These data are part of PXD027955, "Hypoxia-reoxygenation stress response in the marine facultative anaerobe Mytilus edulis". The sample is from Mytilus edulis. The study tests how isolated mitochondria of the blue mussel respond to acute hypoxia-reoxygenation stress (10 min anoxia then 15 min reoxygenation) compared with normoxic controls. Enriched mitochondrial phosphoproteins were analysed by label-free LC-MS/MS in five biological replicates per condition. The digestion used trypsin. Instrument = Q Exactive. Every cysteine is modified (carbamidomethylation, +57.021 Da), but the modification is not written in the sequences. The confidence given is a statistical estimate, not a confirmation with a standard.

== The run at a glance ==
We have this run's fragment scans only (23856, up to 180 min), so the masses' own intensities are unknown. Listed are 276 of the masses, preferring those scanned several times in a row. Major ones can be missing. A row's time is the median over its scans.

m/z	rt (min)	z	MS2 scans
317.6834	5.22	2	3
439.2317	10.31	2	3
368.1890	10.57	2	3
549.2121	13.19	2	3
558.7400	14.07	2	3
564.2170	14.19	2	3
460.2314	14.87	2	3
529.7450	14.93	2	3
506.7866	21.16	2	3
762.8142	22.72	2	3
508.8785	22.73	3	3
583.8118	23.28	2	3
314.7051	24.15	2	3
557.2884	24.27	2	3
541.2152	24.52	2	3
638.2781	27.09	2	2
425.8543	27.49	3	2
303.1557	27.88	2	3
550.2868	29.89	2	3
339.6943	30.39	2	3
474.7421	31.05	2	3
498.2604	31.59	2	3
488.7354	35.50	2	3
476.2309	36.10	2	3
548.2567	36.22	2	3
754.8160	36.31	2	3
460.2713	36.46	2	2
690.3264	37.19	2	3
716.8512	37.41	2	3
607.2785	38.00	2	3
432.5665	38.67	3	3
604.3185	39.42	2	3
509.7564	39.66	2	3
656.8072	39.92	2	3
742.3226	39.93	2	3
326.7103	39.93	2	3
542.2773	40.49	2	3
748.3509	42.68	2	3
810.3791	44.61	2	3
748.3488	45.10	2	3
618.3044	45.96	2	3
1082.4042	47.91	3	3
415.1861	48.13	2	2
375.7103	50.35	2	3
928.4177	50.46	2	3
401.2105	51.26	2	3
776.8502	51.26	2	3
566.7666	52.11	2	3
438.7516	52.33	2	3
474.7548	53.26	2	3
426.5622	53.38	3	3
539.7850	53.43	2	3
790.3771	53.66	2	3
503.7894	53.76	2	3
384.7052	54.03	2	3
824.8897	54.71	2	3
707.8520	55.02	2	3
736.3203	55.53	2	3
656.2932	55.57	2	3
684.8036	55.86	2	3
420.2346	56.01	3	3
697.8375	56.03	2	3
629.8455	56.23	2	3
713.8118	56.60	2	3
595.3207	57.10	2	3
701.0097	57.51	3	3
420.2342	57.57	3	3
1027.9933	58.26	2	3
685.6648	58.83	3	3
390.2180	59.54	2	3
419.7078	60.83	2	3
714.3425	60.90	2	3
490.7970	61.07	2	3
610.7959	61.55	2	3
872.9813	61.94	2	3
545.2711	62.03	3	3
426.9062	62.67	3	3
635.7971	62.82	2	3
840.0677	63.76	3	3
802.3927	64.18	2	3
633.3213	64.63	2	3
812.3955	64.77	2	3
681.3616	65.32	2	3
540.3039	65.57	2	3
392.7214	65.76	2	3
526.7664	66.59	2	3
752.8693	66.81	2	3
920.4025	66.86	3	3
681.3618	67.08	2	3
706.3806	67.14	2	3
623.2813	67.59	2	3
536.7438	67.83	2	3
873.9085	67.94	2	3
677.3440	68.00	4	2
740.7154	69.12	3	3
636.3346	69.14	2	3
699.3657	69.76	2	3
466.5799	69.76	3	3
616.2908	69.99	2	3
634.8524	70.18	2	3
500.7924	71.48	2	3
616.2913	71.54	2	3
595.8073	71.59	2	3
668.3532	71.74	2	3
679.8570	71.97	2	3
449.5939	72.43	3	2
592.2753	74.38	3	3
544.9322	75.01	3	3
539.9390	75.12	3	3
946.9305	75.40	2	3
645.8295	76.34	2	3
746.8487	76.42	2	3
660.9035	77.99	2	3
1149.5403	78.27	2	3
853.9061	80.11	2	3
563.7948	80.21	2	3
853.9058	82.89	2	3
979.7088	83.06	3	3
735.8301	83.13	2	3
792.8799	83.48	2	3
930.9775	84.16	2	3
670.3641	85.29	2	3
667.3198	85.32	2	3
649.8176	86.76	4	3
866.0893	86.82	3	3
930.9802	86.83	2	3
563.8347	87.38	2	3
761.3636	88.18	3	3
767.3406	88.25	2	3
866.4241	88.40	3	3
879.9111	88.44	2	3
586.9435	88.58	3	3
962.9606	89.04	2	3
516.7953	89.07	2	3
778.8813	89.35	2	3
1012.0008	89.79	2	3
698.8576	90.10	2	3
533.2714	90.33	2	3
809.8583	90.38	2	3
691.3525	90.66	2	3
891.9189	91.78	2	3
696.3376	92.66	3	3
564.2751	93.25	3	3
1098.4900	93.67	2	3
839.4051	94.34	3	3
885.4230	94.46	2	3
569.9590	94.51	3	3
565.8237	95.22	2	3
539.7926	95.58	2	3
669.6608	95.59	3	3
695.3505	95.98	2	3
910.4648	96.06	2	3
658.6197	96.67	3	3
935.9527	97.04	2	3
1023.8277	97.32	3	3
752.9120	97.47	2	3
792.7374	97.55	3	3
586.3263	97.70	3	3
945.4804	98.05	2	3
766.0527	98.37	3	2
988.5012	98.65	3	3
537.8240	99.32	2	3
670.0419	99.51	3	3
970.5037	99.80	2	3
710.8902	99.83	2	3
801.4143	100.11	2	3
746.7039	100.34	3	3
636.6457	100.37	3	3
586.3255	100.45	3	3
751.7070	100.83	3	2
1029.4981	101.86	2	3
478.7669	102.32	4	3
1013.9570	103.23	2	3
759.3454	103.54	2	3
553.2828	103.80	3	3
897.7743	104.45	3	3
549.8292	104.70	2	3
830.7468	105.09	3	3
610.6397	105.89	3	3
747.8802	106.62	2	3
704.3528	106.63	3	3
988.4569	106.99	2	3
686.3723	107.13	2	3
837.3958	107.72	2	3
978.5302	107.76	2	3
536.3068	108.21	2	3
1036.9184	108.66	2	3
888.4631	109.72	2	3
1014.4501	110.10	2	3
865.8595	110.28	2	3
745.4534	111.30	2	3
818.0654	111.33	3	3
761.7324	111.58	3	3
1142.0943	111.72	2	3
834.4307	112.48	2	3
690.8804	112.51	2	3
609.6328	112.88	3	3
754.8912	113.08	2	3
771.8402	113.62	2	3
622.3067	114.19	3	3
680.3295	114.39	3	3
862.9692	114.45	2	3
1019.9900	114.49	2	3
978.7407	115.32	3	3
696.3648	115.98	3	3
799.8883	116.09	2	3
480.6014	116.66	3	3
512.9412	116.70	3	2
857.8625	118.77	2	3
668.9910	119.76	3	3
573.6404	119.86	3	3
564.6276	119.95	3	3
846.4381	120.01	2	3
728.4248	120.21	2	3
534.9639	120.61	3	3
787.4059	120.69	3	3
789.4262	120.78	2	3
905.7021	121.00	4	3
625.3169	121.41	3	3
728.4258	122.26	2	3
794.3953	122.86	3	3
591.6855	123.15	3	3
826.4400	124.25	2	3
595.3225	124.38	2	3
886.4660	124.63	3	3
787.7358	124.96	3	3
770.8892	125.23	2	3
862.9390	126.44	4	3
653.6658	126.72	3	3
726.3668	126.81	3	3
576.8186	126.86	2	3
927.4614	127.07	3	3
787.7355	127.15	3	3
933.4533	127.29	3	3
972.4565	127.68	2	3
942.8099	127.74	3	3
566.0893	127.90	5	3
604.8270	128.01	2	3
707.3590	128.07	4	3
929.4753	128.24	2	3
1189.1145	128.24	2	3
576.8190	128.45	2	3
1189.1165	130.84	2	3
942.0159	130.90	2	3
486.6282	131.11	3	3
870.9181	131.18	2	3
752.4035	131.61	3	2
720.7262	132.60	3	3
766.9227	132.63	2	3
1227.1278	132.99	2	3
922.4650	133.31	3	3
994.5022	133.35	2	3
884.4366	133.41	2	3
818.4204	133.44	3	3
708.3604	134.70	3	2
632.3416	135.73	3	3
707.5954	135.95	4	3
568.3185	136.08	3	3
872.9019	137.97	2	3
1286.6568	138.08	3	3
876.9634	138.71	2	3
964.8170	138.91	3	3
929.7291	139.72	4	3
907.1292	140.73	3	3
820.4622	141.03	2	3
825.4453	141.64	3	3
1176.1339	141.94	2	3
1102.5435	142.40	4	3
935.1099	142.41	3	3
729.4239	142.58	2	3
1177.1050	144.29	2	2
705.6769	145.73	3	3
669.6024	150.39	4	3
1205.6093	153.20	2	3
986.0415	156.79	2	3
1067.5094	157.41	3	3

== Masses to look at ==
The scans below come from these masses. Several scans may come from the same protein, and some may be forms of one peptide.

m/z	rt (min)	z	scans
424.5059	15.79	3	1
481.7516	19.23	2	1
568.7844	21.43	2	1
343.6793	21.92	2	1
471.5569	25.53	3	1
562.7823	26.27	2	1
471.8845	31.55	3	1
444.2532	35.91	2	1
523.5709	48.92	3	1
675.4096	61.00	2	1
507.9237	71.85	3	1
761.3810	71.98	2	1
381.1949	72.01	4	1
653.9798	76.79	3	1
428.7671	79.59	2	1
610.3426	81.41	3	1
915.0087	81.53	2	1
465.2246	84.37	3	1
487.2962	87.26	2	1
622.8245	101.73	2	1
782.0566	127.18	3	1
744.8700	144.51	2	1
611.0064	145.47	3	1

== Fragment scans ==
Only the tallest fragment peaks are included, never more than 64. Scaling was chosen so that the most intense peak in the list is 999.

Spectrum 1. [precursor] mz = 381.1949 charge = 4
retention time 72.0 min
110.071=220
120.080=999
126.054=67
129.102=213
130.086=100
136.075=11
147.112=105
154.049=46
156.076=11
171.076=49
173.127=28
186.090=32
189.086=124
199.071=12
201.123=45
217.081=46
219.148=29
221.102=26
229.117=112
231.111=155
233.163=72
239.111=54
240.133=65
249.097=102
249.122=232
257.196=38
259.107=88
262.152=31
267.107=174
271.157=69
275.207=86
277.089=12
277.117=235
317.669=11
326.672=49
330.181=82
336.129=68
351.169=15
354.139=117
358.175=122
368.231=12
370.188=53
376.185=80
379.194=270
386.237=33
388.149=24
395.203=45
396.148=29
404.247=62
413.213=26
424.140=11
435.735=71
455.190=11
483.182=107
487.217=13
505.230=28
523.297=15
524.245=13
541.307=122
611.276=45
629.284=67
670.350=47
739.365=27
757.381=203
Assignments: 110.07 is immonium H, 120.08 is immonium F, 129.10 is y1-H2O, 130.09 is y1-NH3, 147.11 is y1, 173.13 is internal IS-CO, 189.09 is internal SE-CO, 199.07 is internal SE-H2O, 201.12 is internal IS, 217.08 is internal SE, 229.12 is internal VE, 239.11 is internal EH-CO, 249.10 is internal EH-H2O, 249.12 is a2, 257.20 is y2-H2O, 259.11 is b2-H2O, 262.15 is y4-H2O 2+, 267.11 is internal EH, 271.16 is y4 2+, 275.21 is y2, 277.12 is b2, 326.67 is y5-H2O 2+, 336.13 is internal SEH-H2O, 354.14 is internal SEH, 358.18 is b3-H2O, 370.19 is y6-H2O 2+, 376.19 is b3, 379.19 is y6 2+, 386.24 is y3-H2O, 395.20 is internal HEK, 396.15 is internal EHE, 404.25 is y3, 435.74 is y7 2+, 483.18 is internal SEHE, 487.22 is b4-H2O, 505.23 is b4, 523.30 is y4-H2O, 524.25 is internal EHEK, 541.31 is y4, 670.35 is y5, 739.37 is y6-H2O, 757.38 is y6
Candidates, best first:
1) EFVEFISEHEKK (99%)
From: SLC25A23S (MEDL_18831, A0A8S3RCR9)

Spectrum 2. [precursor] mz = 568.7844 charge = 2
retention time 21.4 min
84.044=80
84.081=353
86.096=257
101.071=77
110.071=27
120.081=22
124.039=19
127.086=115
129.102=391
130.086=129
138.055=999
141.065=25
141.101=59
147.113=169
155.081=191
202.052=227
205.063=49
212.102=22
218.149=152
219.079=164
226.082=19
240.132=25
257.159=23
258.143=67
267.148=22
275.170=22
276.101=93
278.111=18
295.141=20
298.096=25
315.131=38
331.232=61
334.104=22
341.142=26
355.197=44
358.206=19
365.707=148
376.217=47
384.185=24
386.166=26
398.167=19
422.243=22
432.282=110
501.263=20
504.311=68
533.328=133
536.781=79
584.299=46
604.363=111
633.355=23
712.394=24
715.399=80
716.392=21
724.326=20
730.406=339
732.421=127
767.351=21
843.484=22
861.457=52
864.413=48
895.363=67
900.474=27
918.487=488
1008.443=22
Assignments: 84.04 is immonium E-H2O, 84.08 is immonium K-NH3, 86.10 is immonium L/I, 101.07 is immonium Q, 129.10 is y1-H2O, 130.09 is y1-NH3, 147.11 is y1, 155.08 is b2-CH4SO, 212.10 is b3-CH4SO, 218.15 is y2, 219.08 is b2, 276.10 is b3, 315.13 is internal GEQ, 331.23 is y3, 334.10 is internal M[Oxidation]GE, 341.14 is b4-CH4SO, 358.21 is y7-NH3 2+, 386.17 is internal GEQA, 432.28 is y4, 533.33 is y5, 536.78 is p-CH4SO 2+, 604.36 is y6, 715.40 is y7-NH3, 732.42 is y7, 861.46 is y8, 900.47 is y9-H2O, 918.49 is y9
Candidates, best first:
1) AM[Oxidation]GEQATTLAK (99%)
From: propionyl-CoA carboxylase (MEDL_16822, A0A8S3R5Q7)

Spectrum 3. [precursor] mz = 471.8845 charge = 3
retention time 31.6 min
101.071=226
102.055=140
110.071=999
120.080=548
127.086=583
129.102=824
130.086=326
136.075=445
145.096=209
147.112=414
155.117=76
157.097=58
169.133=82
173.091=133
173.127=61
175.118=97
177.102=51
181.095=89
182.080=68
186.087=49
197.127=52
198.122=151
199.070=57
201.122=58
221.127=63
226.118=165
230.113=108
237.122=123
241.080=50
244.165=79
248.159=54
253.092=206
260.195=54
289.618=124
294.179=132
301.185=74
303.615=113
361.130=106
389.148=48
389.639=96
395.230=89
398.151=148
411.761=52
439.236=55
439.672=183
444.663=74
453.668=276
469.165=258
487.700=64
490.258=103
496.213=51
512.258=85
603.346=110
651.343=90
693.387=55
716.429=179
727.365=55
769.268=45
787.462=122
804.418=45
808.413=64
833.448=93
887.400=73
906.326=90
Assignments: 101.07 is immonium Q, 110.07 is immonium H, 120.08 is immonium F, 129.10 is y1-H2O, 130.09 is y1-NH3, 147.11 is y1, 253.09 is b2, 294.18 is y2, 303.62 is b5 2+, 361.13 is b6 2+, 389.64 is b7 2+, 395.23 is y3, 444.66 is b8-H2O 2+, 453.67 is b8 2+, 469.17 is b4, 693.39 is y6, 808.41 is y7, 906.33 is b8
Candidates, best first:
1) HDTN[Deamidated]HDGQITFK (95%)
From: SLC25A23S (MEDL_18831, A0A8S3RCR9)

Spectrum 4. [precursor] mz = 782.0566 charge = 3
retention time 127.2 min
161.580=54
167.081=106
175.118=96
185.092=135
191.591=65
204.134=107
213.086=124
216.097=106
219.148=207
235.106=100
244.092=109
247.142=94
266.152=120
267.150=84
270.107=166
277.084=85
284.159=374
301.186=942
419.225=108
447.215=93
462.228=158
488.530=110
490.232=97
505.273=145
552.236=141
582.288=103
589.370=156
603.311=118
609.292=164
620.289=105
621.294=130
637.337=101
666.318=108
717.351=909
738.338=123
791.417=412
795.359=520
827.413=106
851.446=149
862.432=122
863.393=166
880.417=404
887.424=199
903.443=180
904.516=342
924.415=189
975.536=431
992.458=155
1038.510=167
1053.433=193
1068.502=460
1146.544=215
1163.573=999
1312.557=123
Assignments: 167.08 is internal PS-H2O, 185.09 is internal PS, 204.13 is y2, 213.09 is internal PD, 216.10 is internal TN, 219.15 is a2, 244.09 is internal AGD, 247.14 is b2, 270.11 is internal PDG, 284.16 is y3-NH3, 301.19 is y3, 490.23 is b5, 505.27 is y5, 582.29 is y11 2+, 603.31 is b6, 717.35 is y7, 862.43 is y16-H2O 2+, 863.39 is y8-NH3, 880.42 is y8, 887.42 is b9-H2O, 1068.50 is b10, 1146.54 is y11-NH3, 1163.57 is y11
Candidates, best first:
1) FVAGDISTNYLPSVYPDGFPGK (90%)
From: propionyl-CoA carboxylase (MEDL_16822, A0A8S3R5Q7)

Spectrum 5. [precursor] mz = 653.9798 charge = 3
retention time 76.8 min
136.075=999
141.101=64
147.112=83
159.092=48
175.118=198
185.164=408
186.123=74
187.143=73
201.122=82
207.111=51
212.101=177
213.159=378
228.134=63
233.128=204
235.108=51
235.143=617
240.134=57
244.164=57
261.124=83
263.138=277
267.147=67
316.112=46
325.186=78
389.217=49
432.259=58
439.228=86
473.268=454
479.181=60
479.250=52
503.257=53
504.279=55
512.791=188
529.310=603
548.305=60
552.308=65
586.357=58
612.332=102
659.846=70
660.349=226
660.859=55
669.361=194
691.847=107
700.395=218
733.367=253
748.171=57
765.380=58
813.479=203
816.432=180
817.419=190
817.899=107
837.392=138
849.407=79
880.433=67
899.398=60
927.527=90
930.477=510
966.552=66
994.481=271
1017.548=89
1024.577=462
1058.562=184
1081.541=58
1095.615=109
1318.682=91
Assignments: 136.08 is immonium Y, 175.12 is y1, 235.14 is a2, 263.14 is b2, 316.11 is internal AED, 389.22 is internal PYK, 432.26 is y4, 479.18 is internal YAED, 529.31 is y5, 659.85 is y12-CH4SO 2+, 691.85 is y12 2+, 733.37 is y7, 816.43 is y8-CH4SO, 849.41 is y15 2+, 880.43 is y8, 930.48 is y9-CH4SO, 994.48 is y9
Candidates, best first:
1) VYAEDPYKNFGM[Oxidation]PSIGR (99%)
From: propionyl-CoA carboxylase (MEDL_16822, A0A8S3R5Q7)

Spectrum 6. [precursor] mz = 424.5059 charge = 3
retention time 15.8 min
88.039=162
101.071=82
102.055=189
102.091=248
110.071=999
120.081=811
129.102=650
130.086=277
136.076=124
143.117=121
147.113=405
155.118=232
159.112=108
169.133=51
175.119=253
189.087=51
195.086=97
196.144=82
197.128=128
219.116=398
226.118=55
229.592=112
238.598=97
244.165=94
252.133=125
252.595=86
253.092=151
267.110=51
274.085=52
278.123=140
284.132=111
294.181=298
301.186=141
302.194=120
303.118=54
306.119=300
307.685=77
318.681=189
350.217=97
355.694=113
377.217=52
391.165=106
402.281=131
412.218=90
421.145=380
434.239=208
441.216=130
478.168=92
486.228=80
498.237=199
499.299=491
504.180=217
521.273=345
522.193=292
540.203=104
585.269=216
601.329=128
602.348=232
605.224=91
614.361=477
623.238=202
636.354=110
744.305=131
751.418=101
Assignments: 88.04 is immonium D, 102.06 is a1, 110.07 is immonium H, 120.08 is immonium F, 129.10 is y1-H2O, 130.09 is y1-NH3, 147.11 is y1, 284.13 is y5-H2O 2+, 294.18 is y2, 306.12 is b3-H2O, 377.22 is y3-CH4SO, 421.15 is b4-H2O, 434.24 is y4-CH4SO, 441.22 is y3, 498.24 is y4, 521.27 is y5-CH4SO, 522.19 is b5-H2O, 540.20 is b5, 585.27 is y5, 623.24 is b6-CH4SO
Candidates, best first:
1) EGHDTM[Oxidation]SGM[Oxidation]FK (99%)
From: SLC25A23S (MEDL_18831, A0A8S3RCR9)

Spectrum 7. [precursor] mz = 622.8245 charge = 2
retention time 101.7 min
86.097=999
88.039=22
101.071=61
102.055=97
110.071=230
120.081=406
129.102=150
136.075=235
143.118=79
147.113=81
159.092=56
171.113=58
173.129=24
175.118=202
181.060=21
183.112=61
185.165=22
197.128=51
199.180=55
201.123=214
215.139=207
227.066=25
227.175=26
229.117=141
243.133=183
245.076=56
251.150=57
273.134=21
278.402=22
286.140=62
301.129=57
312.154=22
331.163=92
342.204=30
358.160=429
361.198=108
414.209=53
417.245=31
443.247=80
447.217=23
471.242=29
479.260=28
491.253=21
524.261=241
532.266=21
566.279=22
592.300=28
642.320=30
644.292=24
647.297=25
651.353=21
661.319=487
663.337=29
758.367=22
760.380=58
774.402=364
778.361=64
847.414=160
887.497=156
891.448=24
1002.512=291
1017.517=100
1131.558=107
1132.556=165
Assignments: 86.10 is immonium L/I, 88.04 is immonium D, 102.06 is immonium E, 110.07 is immonium H, 136.08 is immonium Y, 159.09 is immonium W, 175.12 is y1, 199.18 is internal IL-CO, 201.12 is internal DI-CO, 215.14 is a2, 227.07 is internal ED-H2O, 227.18 is internal IL, 229.12 is internal DI, 243.13 is b2, 245.08 is internal ED, 251.15 is internal LH, 273.13 is internal HY-CO, 301.13 is internal HY, 331.16 is y4 2+, 342.20 is internal DIL, 358.16 is b3, 361.20 is y2, 414.21 is internal LHY, 443.25 is a4, 471.24 is b4, 479.26 is internal DILH, 524.26 is y3, 566.28 is y8 2+, 644.29 is y4-NH3, 661.32 is y4, 774.40 is y5, 1002.51 is y7, 1131.56 is y8
Candidates, best first:
1) LEDILHYWR (99%)
From: SLC25A23S (MEDL_18831, A0A8S3RCR9)

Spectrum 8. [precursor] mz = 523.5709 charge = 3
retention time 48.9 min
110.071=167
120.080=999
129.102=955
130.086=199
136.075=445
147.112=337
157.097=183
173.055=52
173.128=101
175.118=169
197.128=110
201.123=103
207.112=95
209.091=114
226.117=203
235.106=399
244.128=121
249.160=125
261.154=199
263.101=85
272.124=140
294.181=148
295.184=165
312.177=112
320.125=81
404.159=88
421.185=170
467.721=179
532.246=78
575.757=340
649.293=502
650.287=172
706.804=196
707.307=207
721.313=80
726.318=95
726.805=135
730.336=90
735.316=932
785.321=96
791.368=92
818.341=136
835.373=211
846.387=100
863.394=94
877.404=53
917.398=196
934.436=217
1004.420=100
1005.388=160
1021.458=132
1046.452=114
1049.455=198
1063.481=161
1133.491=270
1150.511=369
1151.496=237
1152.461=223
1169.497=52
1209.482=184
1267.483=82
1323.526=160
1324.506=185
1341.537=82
Assignments: 120.08 is immonium F, 129.10 is a2, 130.09 is y1-NH3, 147.11 is y1, 157.10 is b2, 173.06 is internal GD, 207.11 is internal FS-CO, 235.11 is internal FS, 244.13 is a3, 261.15 is y2, 263.10 is internal DF, 272.12 is b3, 320.13 is internal GDF, 404.16 is y3-NH3, 421.19 is y3, 467.72 is y7 2+, 532.25 is y8 2+, 575.76 is y9 2+, 649.29 is y10 2+, 706.80 is y11 2+, 707.31 is y11 2+ isotope, 726.32 is y12-H2O 2+, 726.81 is y12-NH3 2+, 735.32 is y12 2+, 818.34 is y6-NH3, 835.37 is y6, 934.44 is y7, 1046.45 is y8-NH3, 1063.48 is y8, 1133.49 is y9-NH3, 1150.51 is y9
Candidates, best first:
1) VGDFSEVREECNK (99%)
From: peptidylprolyl isomerase (MEDL_23279, A0A8S3RIT4)

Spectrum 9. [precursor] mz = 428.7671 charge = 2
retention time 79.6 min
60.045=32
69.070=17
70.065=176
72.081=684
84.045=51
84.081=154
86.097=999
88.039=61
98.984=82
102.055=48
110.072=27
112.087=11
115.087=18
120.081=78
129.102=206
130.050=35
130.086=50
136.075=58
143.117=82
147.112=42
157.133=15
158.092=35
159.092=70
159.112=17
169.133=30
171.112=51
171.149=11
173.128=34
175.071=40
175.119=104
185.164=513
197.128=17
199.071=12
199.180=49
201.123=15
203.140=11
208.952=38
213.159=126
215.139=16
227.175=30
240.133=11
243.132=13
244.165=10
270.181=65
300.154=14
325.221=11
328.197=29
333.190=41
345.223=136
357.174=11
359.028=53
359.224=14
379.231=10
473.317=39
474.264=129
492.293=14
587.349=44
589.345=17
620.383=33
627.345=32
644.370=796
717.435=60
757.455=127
Assignments: 72.08 is immonium V, 84.05 is immonium E-H2O, 86.10 is immonium L/I, 102.06 is immonium E, 112.09 is immonium R-NH3, 143.12 is internal LG-CO, 158.09 is y1-NH3, 171.11 is internal LG, 175.12 is y1, 185.16 is a2, 213.16 is b2, 215.14 is internal IE-CO, 243.13 is internal IE, 270.18 is b3, 300.15 is internal GIE, 328.20 is y3-NH3, 345.22 is y3, 357.17 is internal GIEG, 379.23 is y7 2+, 474.26 is y4, 587.35 is y5, 627.35 is y6-NH3, 644.37 is y6, 757.46 is y7
Candidates, best first:
1) VLGIEGLR (99%)
From: Choline dehydrogenase (MEDL_67507, A0A8S3VEU1)

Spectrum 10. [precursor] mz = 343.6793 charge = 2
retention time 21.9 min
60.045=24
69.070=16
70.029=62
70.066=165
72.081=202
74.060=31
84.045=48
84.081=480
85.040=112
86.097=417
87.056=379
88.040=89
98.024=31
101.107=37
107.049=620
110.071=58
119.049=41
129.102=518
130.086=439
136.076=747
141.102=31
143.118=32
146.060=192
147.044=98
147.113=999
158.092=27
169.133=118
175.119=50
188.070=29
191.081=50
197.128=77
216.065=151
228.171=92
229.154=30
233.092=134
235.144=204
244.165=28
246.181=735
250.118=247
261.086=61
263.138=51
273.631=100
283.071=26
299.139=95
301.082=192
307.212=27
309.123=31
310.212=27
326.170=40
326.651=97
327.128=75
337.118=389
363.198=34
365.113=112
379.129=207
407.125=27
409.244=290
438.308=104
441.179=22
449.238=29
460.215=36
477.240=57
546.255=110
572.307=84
Assignments: no assignments
Candidates, best first: none found

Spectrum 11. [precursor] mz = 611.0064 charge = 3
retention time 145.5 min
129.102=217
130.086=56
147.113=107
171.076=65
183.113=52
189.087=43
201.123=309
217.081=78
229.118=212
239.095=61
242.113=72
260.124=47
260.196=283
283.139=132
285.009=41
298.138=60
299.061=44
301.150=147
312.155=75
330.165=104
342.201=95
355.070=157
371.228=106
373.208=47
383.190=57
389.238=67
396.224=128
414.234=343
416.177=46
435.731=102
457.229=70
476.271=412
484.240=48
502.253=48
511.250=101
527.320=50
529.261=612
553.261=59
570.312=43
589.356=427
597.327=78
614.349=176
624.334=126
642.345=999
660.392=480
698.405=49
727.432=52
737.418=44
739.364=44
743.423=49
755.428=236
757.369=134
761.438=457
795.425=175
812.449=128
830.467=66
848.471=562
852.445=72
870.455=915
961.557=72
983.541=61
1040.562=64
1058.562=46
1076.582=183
Assignments: 129.10 is y1-H2O, 130.09 is y1-NH3, 147.11 is y1, 171.08 is internal ST-H2O, 183.11 is internal LS-H2O, 189.09 is internal ST, 201.12 is internal LS, 217.08 is internal SE, 229.12 is internal ID, 242.11 is internal STA-H2O, 260.12 is internal STA, 260.20 is y2, 283.14 is b3-H2O, 301.15 is b3, 312.16 is internal LSE-H2O, 330.17 is internal LSE, 342.20 is internal IDI, 371.23 is y3-H2O, 373.21 is internal LSTA, 389.24 is y3, 396.22 is b4-H2O, 414.23 is b4, 435.73 is b8 2+, 457.23 is internal DIID, 476.27 is y4, 511.25 is b5-H2O, 529.26 is b5, 589.36 is y5, 614.35 is a6, 624.33 is b6-H2O, 642.35 is b6, 660.39 is y6, 727.43 is a7, 737.42 is b7-H2O, 743.42 is y7-H2O, 755.43 is b7, 761.44 is y7, 830.47 is y8-H2O, 848.47 is y8, 852.45 is b8-H2O, 870.46 is b8, 961.56 is y9, 983.54 is b9, 1058.56 is y10-H2O, 1076.58 is y10
Candidates, best first:
1) DGKIDIIDLSTALSELK (99%)
From: SLC25A23S (MEDL_18831, A0A8S3RCR9)

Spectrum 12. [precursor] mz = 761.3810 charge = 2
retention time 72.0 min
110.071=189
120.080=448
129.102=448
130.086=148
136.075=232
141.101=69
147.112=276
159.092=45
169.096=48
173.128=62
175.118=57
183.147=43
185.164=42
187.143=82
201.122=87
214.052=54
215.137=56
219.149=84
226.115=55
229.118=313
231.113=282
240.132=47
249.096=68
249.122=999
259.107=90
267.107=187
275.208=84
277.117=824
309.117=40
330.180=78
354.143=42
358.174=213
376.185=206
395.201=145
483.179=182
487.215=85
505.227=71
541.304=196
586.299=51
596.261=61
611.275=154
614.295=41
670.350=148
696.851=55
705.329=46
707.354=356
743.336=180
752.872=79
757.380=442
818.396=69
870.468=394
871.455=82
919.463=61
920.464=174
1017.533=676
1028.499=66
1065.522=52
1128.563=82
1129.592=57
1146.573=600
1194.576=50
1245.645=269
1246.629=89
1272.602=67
The same neutral mass as scan 1, at another charge and at about the same time. Recurring here: scan 1's b2, b3, b4, y1, y2, y4, y5 and y6.
Assignments: 110.07 is immonium H, 120.08 is immonium F, 129.10 is y1-H2O, 130.09 is y1-NH3, 147.11 is y1, 173.13 is internal IS-CO, 201.12 is internal IS, 229.12 is internal VE, 249.10 is internal EH-H2O, 249.12 is a2, 259.11 is b2-H2O, 267.11 is internal EH, 275.21 is y2, 277.12 is b2, 358.17 is b3-H2O, 376.19 is b3, 395.20 is internal HEK, 483.18 is internal SEHE, 487.22 is b4-H2O, 505.23 is b4, 541.30 is y4, 670.35 is y5, 752.87 is p-NH3 2+, 757.38 is y6, 870.47 is y7, 1017.53 is y8, 1128.56 is y9-H2O, 1146.57 is y9, 1245.65 is y10
Candidates, best first:
1) EFVEFISEHEKK (99%)
From: SLC25A23S (MEDL_18831, A0A8S3RCR9)

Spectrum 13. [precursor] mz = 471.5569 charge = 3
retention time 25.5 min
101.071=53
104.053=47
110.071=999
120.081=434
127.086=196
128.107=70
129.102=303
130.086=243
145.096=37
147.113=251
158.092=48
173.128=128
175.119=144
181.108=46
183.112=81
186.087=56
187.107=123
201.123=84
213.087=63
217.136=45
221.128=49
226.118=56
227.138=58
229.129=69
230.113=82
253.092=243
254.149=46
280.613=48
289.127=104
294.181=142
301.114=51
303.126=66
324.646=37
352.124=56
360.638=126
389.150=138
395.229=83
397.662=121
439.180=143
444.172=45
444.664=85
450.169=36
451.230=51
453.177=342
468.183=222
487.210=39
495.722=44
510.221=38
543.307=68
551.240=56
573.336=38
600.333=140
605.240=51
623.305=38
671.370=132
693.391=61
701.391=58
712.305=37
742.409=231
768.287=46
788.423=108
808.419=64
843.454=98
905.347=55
Against scan 3, this peptide measures about 0.98 Da lighter. Shared peaks include that scan's b2, y1, y2, y3, y6 and y7. Moved by the same mass, divided by the ion's charge: that scan's b4 to 468.18, b5 2+ to 303.13, b6 2+ to 360.64, b7 2+ to 389.15, b8 to 905.35.
Assignments: 101.07 is immonium Q, 110.07 is immonium H, 120.08 is immonium F, 129.10 is y1-H2O, 130.09 is y1-NH3, 147.11 is y1, 158.09 is internal GQ-CO, 186.09 is internal GQ, 253.09 is b2, 294.18 is y2, 301.11 is internal DGQ, 303.13 is b5 2+, 352.12 is b6-NH3 2+, 360.64 is b6 2+, 389.15 is b7 2+, 395.23 is y3, 444.17 is b8-H2O 2+, 444.66 is b8-NH3 2+, 450.17 is b4-H2O, 453.18 is b8 2+, 468.18 is b4, 551.24 is b10-H2O 2+, 605.24 is b5, 693.39 is y6, 808.42 is y7, 905.35 is b8
Candidates, best first:
1) HDTNHDGQITFK (99%)
From: SLC25A23S (MEDL_18831, A0A8S3RCR9)

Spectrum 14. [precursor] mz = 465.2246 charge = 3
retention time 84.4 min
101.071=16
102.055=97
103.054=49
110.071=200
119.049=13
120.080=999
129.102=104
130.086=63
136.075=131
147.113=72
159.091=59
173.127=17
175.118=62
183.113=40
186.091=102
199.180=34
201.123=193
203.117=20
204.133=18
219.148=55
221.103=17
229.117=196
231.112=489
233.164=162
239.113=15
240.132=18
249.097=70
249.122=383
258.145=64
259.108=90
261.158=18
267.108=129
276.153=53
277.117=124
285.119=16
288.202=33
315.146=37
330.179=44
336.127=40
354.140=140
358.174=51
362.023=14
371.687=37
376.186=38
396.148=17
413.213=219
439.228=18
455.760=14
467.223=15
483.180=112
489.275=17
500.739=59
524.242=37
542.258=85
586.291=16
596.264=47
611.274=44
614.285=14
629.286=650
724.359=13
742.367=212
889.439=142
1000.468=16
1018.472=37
Against scan 12, the neutral mass is about 128.10 Da lighter. Recurring here: scan 12's b2, b3 and y1. Moved by the same mass: scan 12's y4 to 413.21 (y3 here), y5 to 542.26 (y4 here), y6 to 629.29 (y5 here), y7 to 742.37 (y6 here), y8 to 889.44 (y7 here).
Assignments: 102.06 is a1, 110.07 is immonium H, 120.08 is immonium F, 129.10 is y1-H2O, 130.09 is y1-NH3, 147.11 is y1, 173.13 is internal IS-CO, 183.11 is internal IS-H2O, 201.12 is internal IS, 229.12 is internal VE, 233.16 is internal FI-CO, 239.11 is internal EH-CO, 249.10 is internal EH-H2O, 249.12 is a2, 258.15 is y2-H2O, 259.11 is b2-H2O, 261.16 is internal FI, 267.11 is internal EH, 276.15 is y2, 277.12 is b2, 315.15 is y5 2+, 336.13 is internal SEH-H2O, 354.14 is internal SEH, 358.17 is b3-H2O, 371.69 is y6 2+, 376.19 is b3, 396.15 is internal EHE, 413.21 is y3, 467.22 is internal ISEH, 483.18 is internal SEHE, 500.74 is y8-H2O 2+, 524.24 is y4-H2O, 542.26 is y4, 611.27 is y5-H2O, 629.29 is y5, 724.36 is y6-H2O, 742.37 is y6, 889.44 is y7, 1000.47 is y8-H2O, 1018.47 is y8
Candidates, best first:
1) EFVEFISEHEK (99%)
From: SLC25A23S (MEDL_18831, A0A8S3RCR9)

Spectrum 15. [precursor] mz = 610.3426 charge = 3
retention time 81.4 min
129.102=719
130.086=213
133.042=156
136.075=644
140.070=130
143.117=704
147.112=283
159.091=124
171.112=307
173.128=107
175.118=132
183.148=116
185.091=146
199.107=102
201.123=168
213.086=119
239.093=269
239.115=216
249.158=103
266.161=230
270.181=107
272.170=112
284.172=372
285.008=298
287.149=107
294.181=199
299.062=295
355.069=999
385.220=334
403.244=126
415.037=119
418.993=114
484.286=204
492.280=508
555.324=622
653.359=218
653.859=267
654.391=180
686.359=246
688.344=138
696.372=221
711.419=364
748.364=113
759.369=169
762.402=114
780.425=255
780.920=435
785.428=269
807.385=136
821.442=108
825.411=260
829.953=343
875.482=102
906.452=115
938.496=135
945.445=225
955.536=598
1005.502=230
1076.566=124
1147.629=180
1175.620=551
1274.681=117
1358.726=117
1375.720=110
Assignments: 129.10 is y1-H2O, 130.09 is y1-NH3, 136.08 is immonium Y, 143.12 is a2, 147.11 is y1, 171.11 is b2, 173.13 is internal VT-CO, 201.12 is internal VT, 239.12 is internal TH, 266.16 is y2-H2O, 270.18 is b3, 284.17 is y2, 385.22 is y3, 403.24 is internal VFR, 484.29 is y4, 555.32 is y5, 654.39 is y6, 711.42 is y7, 780.43 is y14 2+, 821.44 is y15-NH3 2+, 829.95 is y15 2+, 938.50 is b9-NH3, 955.54 is b9, 1147.63 is a11, 1175.62 is b11, 1274.68 is b12
Candidates, best first:
1) GLVFRPIGDYGVAVTHK (99%)
From: Uncharacterized protein (MEDL_20850, A0A8S3RHM0)

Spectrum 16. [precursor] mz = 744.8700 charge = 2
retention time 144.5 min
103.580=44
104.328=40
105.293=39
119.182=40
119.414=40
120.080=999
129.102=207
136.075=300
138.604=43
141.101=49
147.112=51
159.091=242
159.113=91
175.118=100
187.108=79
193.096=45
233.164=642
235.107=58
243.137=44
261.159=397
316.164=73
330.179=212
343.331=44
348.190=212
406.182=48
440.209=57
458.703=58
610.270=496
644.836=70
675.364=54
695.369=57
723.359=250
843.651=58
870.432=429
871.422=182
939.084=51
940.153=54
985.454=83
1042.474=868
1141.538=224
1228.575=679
Assignments: no assignments
Candidates, best first: unidentified

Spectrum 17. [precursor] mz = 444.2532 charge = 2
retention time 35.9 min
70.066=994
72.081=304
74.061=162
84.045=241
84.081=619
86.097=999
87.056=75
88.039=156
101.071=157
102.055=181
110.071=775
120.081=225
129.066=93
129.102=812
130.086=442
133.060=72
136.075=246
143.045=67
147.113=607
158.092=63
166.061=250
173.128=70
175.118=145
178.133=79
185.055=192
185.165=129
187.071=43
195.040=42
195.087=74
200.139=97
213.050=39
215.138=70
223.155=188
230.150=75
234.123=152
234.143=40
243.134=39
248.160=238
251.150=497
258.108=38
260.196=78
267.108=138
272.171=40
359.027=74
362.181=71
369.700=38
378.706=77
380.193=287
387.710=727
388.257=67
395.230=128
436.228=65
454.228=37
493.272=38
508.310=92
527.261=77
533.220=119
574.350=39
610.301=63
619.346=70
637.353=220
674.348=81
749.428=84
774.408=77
Assignments: 74.06 is immonium T, 84.05 is immonium E-H2O, 84.08 is immonium K-NH3, 86.10 is immonium L/I, 102.06 is immonium E, 110.07 is immonium H, 120.08 is immonium F, 129.10 is y1-H2O, 130.09 is y1-NH3, 147.11 is y1, 215.14 is internal EI-CO, 223.16 is a2, 230.15 is y2-H2O, 243.13 is internal EI, 248.16 is y2, 251.15 is b2, 267.11 is internal HE, 362.18 is b3-H2O, 378.71 is y6-H2O 2+, 380.19 is b3, 387.71 is y6 2+, 395.23 is y3, 493.27 is b4, 508.31 is y4, 527.26 is internal HEIF, 619.35 is y5-H2O, 637.35 is y5, 774.41 is y6
Candidates, best first:
1) LHEIFTK (99%)
From: SLC25A23S (MEDL_18831, A0A8S3RCR9)

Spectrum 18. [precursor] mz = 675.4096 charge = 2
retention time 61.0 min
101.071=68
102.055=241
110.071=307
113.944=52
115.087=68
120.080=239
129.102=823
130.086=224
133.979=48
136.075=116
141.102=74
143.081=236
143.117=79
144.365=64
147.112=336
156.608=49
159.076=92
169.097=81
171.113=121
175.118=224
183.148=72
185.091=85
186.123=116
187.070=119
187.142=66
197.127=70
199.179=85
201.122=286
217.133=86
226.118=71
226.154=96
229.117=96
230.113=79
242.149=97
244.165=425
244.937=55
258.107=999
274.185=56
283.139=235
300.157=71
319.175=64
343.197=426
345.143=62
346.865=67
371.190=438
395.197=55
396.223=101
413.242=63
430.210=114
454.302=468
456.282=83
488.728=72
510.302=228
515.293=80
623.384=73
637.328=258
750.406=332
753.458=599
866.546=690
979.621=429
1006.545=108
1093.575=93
Assignments: 115.09 is a2, 129.10 is y1-H2O, 130.09 is y1-NH3, 143.08 is b2, 143.12 is internal LG-CO, 147.11 is y1, 159.08 is internal AD-CO, 171.11 is internal LG, 187.07 is internal AD, 201.12 is internal DI-CO, 226.15 is y2-H2O, 229.12 is internal DI, 230.11 is a3, 244.17 is y2, 258.11 is b3, 343.20 is a4, 371.19 is b4, 454.30 is y4, 750.41 is b8-H2O, 753.46 is y7, 866.55 is y8, 979.62 is y9
Candidates, best first:
1) AADIILGNKPLPK (99%)
From: Choline dehydrogenase (MEDL_67507, A0A8S3VEU1)

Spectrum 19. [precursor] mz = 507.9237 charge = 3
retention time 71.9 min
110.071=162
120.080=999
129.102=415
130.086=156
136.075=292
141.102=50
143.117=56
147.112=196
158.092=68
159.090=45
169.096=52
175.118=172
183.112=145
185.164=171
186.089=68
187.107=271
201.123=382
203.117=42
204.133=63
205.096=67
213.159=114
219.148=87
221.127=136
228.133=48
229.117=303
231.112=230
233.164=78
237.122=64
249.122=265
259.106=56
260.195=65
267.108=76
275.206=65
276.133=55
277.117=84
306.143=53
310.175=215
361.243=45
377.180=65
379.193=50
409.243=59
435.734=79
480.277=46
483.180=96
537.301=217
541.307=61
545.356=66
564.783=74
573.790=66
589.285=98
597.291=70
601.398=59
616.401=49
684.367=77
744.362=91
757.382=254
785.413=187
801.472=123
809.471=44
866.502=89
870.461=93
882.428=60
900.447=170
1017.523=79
The same neutral mass as scan 1, at another charge and at about the same time. Shared peaks include that scan's b2, y1, y2, y4, y6, y6 2+ and y7 2+.
Assignments: 110.07 is immonium H, 120.08 is immonium F, 129.10 is y1-H2O, 130.09 is y1-NH3, 147.11 is y1, 249.12 is a2, 259.11 is b2-H2O, 275.21 is y2, 277.12 is b2, 379.19 is y6 2+, 435.73 is y7 2+, 483.18 is internal SEHE, 541.31 is y4, 564.78 is y9-H2O 2+, 573.79 is y9 2+, 757.38 is y6, 870.46 is y7, 1017.52 is y8
Candidates, best first:
1) EFVEFISEHEKK (99%)
From: SLC25A23S (MEDL_18831, A0A8S3RCR9)

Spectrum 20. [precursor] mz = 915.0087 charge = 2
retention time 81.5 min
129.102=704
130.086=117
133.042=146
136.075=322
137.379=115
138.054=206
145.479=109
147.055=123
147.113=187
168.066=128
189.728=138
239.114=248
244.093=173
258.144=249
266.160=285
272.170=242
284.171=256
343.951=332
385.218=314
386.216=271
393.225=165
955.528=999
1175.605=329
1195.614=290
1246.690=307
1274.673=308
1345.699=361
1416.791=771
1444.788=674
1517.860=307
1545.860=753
Same neutral mass as scan 15, at another charge and at about the same time. Recurring here: that scan's b9, b11, b12, y1, y2 and y3.
Assignments: 129.10 is y1-H2O, 130.09 is y1-NH3, 136.08 is immonium Y, 147.11 is y1, 239.11 is internal TH, 266.16 is y2-H2O, 284.17 is y2, 385.22 is y3, 955.53 is b9, 1175.61 is b11, 1246.69 is a12, 1274.67 is b12, 1416.79 is a14, 1444.79 is b14, 1545.86 is b15
Candidates, best first:
1) GLVFRPIGDYGVAVTHK (90%)
From: Uncharacterized protein (MEDL_20850, A0A8S3RHM0)

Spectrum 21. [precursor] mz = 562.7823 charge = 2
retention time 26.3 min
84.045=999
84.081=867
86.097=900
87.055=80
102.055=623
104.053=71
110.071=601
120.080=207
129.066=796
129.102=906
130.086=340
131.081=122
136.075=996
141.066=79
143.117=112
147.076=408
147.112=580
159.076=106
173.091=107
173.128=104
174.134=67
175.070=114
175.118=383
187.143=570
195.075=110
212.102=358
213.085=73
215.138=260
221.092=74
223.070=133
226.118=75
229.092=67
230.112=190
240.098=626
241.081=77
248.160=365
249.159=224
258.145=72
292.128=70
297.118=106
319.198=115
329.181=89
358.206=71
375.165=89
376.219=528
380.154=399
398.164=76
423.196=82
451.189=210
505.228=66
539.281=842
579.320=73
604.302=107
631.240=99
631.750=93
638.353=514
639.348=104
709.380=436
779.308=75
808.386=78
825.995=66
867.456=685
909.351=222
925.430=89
Assignments: 84.05 is immonium E-H2O, 84.08 is immonium K-NH3, 102.06 is a1, 129.10 is y1-H2O, 130.09 is y1-NH3, 136.08 is immonium Y, 147.11 is y1, 230.11 is a2, 240.10 is b2-H2O, 241.08 is b2-NH3, 248.16 is y2, 292.13 is internal YGA, 297.12 is b3-H2O, 319.20 is y3, 329.18 is internal GTAV, 358.21 is y4-H2O, 376.22 is y4, 398.16 is b4-H2O, 539.28 is y5, 638.35 is y6, 709.38 is y7, 867.46 is y9
Candidates, best first:
1) EQGTAVYGATK (99%)
From: CTSF (MEDL_64908, A0A8S3VIK0)

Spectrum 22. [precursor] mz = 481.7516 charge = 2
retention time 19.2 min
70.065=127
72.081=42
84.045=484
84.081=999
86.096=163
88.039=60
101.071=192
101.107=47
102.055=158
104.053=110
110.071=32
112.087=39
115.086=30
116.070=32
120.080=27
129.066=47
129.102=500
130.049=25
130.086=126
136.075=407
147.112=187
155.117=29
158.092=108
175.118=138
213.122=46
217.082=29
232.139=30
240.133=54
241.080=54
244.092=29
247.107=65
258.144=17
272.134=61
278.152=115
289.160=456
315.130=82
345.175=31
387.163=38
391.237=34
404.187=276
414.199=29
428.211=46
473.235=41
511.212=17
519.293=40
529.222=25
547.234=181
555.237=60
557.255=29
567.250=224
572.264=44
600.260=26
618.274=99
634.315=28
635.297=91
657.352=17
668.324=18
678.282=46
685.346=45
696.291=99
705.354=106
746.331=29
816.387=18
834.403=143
Assignments: 84.05 is immonium E-H2O, 84.08 is immonium K-NH3, 86.10 is immonium L/I, 88.04 is immonium D, 101.07 is immonium Q, 101.11 is a1, 102.06 is immonium E, 104.05 is immonium M, 129.10 is y1-H2O, 130.09 is y1-NH3, 147.11 is y1, 240.13 is b2-H2O, 258.14 is b2, 278.15 is y2, 391.24 is y3, 473.24 is p-NH3 2+, 519.29 is y4, 555.24 is b5-NH3, 572.26 is b5, 634.32 is y5, 657.35 is a6, 668.32 is b6-NH3, 685.35 is b6, 705.35 is y6, 816.39 is b7, 834.40 is y7
Candidates, best first:
1) KEADQLMK (99%)
From: SLC25A23S (MEDL_18831, A0A8S3RCR9)
Likely co-fragmented peptide: KSESDAQEYDGGR (3+), giving 175.12 is y1, 232.14 is y2, 289.16 is y3, 345.18 is b3, 404.19 is y4, 547.23 is b5, 567.25 is y5, 618.27 is b6, 696.29 is y6, 746.33 is b7

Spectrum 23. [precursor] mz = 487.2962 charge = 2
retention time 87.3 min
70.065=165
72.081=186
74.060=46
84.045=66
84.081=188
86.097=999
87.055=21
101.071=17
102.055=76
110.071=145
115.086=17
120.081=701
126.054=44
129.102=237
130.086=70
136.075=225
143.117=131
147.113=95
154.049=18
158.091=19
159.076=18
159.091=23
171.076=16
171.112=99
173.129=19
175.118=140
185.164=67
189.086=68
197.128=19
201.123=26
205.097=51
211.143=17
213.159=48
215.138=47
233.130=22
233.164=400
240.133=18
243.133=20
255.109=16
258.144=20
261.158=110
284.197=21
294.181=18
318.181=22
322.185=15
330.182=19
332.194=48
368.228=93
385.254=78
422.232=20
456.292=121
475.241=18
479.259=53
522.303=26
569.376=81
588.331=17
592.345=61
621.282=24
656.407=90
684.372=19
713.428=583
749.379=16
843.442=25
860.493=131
Assignments: 70.07 is immonium P, 86.10 is immonium L/I, 120.08 is immonium F, 158.09 is y1-NH3, 173.13 is internal SL-CO, 175.12 is y1, 201.12 is internal SL, 205.10 is internal FG, 211.14 is internal PL, 233.16 is a2, 240.13 is internal GSL-H2O, 258.14 is internal GSL, 261.16 is b2, 318.18 is b3, 368.23 is y3-NH3, 385.25 is y3, 456.29 is y4, 569.38 is y5, 656.41 is y6, 713.43 is y7, 860.49 is y8
Candidates, best first:
1) LFGSLAPLR (99%)
From: PDP (MEDL_41820, A0A8S3TDB7)

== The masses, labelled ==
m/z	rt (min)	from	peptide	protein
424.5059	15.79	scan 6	EGHDTM[Oxidation]SGM[Oxidation]FK	SLC25A23S (A0A8S3RCR9)
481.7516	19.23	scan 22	KEADQLMK	SLC25A23S (A0A8S3RCR9)
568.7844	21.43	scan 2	AM[Oxidation]GEQATTLAK	propionyl-CoA carboxylase (A0A8S3R5Q7)
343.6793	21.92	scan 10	unknown	-
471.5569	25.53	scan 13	HDTNHDGQITFK	SLC25A23S (A0A8S3RCR9)
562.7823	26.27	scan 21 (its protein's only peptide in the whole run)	EQGTAVYGATK	CTSF (A0A8S3VIK0) (rests on one peptide)
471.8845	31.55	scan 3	HDTN[Deamidated]HDGQITFK	SLC25A23S (A0A8S3RCR9)
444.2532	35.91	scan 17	LHEIFTK	SLC25A23S (A0A8S3RCR9)
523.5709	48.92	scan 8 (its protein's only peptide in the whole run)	VGDFSEVREECNK	peptidylprolyl isomerase (A0A8S3RIT4) (rests on one peptide)
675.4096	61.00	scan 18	AADIILGNKPLPK	Choline dehydrogenase (A0A8S3VEU1)
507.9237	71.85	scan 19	EFVEFISEHEKK	SLC25A23S (A0A8S3RCR9)
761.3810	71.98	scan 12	EFVEFISEHEKK	SLC25A23S (A0A8S3RCR9)
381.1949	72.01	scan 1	EFVEFISEHEKK	SLC25A23S (A0A8S3RCR9)
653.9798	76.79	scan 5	VYAEDPYKNFGM[Oxidation]PSIGR	propionyl-CoA carboxylase (A0A8S3R5Q7)
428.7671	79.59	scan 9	VLGIEGLR	Choline dehydrogenase (A0A8S3VEU1)
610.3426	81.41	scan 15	GLVFRPIGDYGVAVTHK	Uncharacterized protein (A0A8S3RHM0)
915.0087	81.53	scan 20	GLVFRPIGDYGVAVTHK	Uncharacterized protein (A0A8S3RHM0)
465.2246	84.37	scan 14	EFVEFISEHEK	SLC25A23S (A0A8S3RCR9)
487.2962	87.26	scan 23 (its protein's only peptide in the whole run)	LFGSLAPLR	PDP (A0A8S3TDB7) (rests on one peptide)
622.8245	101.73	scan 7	LEDILHYWR	SLC25A23S (A0A8S3RCR9)
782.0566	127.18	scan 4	FVAGDISTNYLPSVYPDGFPGK	propionyl-CoA carboxylase (A0A8S3R5Q7)
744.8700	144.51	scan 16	unknown	-
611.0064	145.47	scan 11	DGKIDIIDLSTALSELK	SLC25A23S (A0A8S3RCR9)

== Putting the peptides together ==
- Scans 1, 3, 6, 7, 11, 12, 13, 14, 17, 19 and 22: 8 peptides of SLC25A23S (MEDL_18831, A0A8S3RCR9). These scans cover residues 31-47, 62-92, 120-127, 156-164 and 413-423 of its 468 residues.
- Scans 2, 4 and 5: 3 peptides of propionyl-CoA carboxylase (MEDL_16822, A0A8S3R5Q7). These scans cover residues 268-278, 333-349 and 427-448 of its 617 residues.
- Scans 9 and 18: 2 peptides of Choline dehydrogenase (MEDL_67507, A0A8S3VEU1). These scans cover residues 1008-1015 and 1041-1053 of its 1068 residues.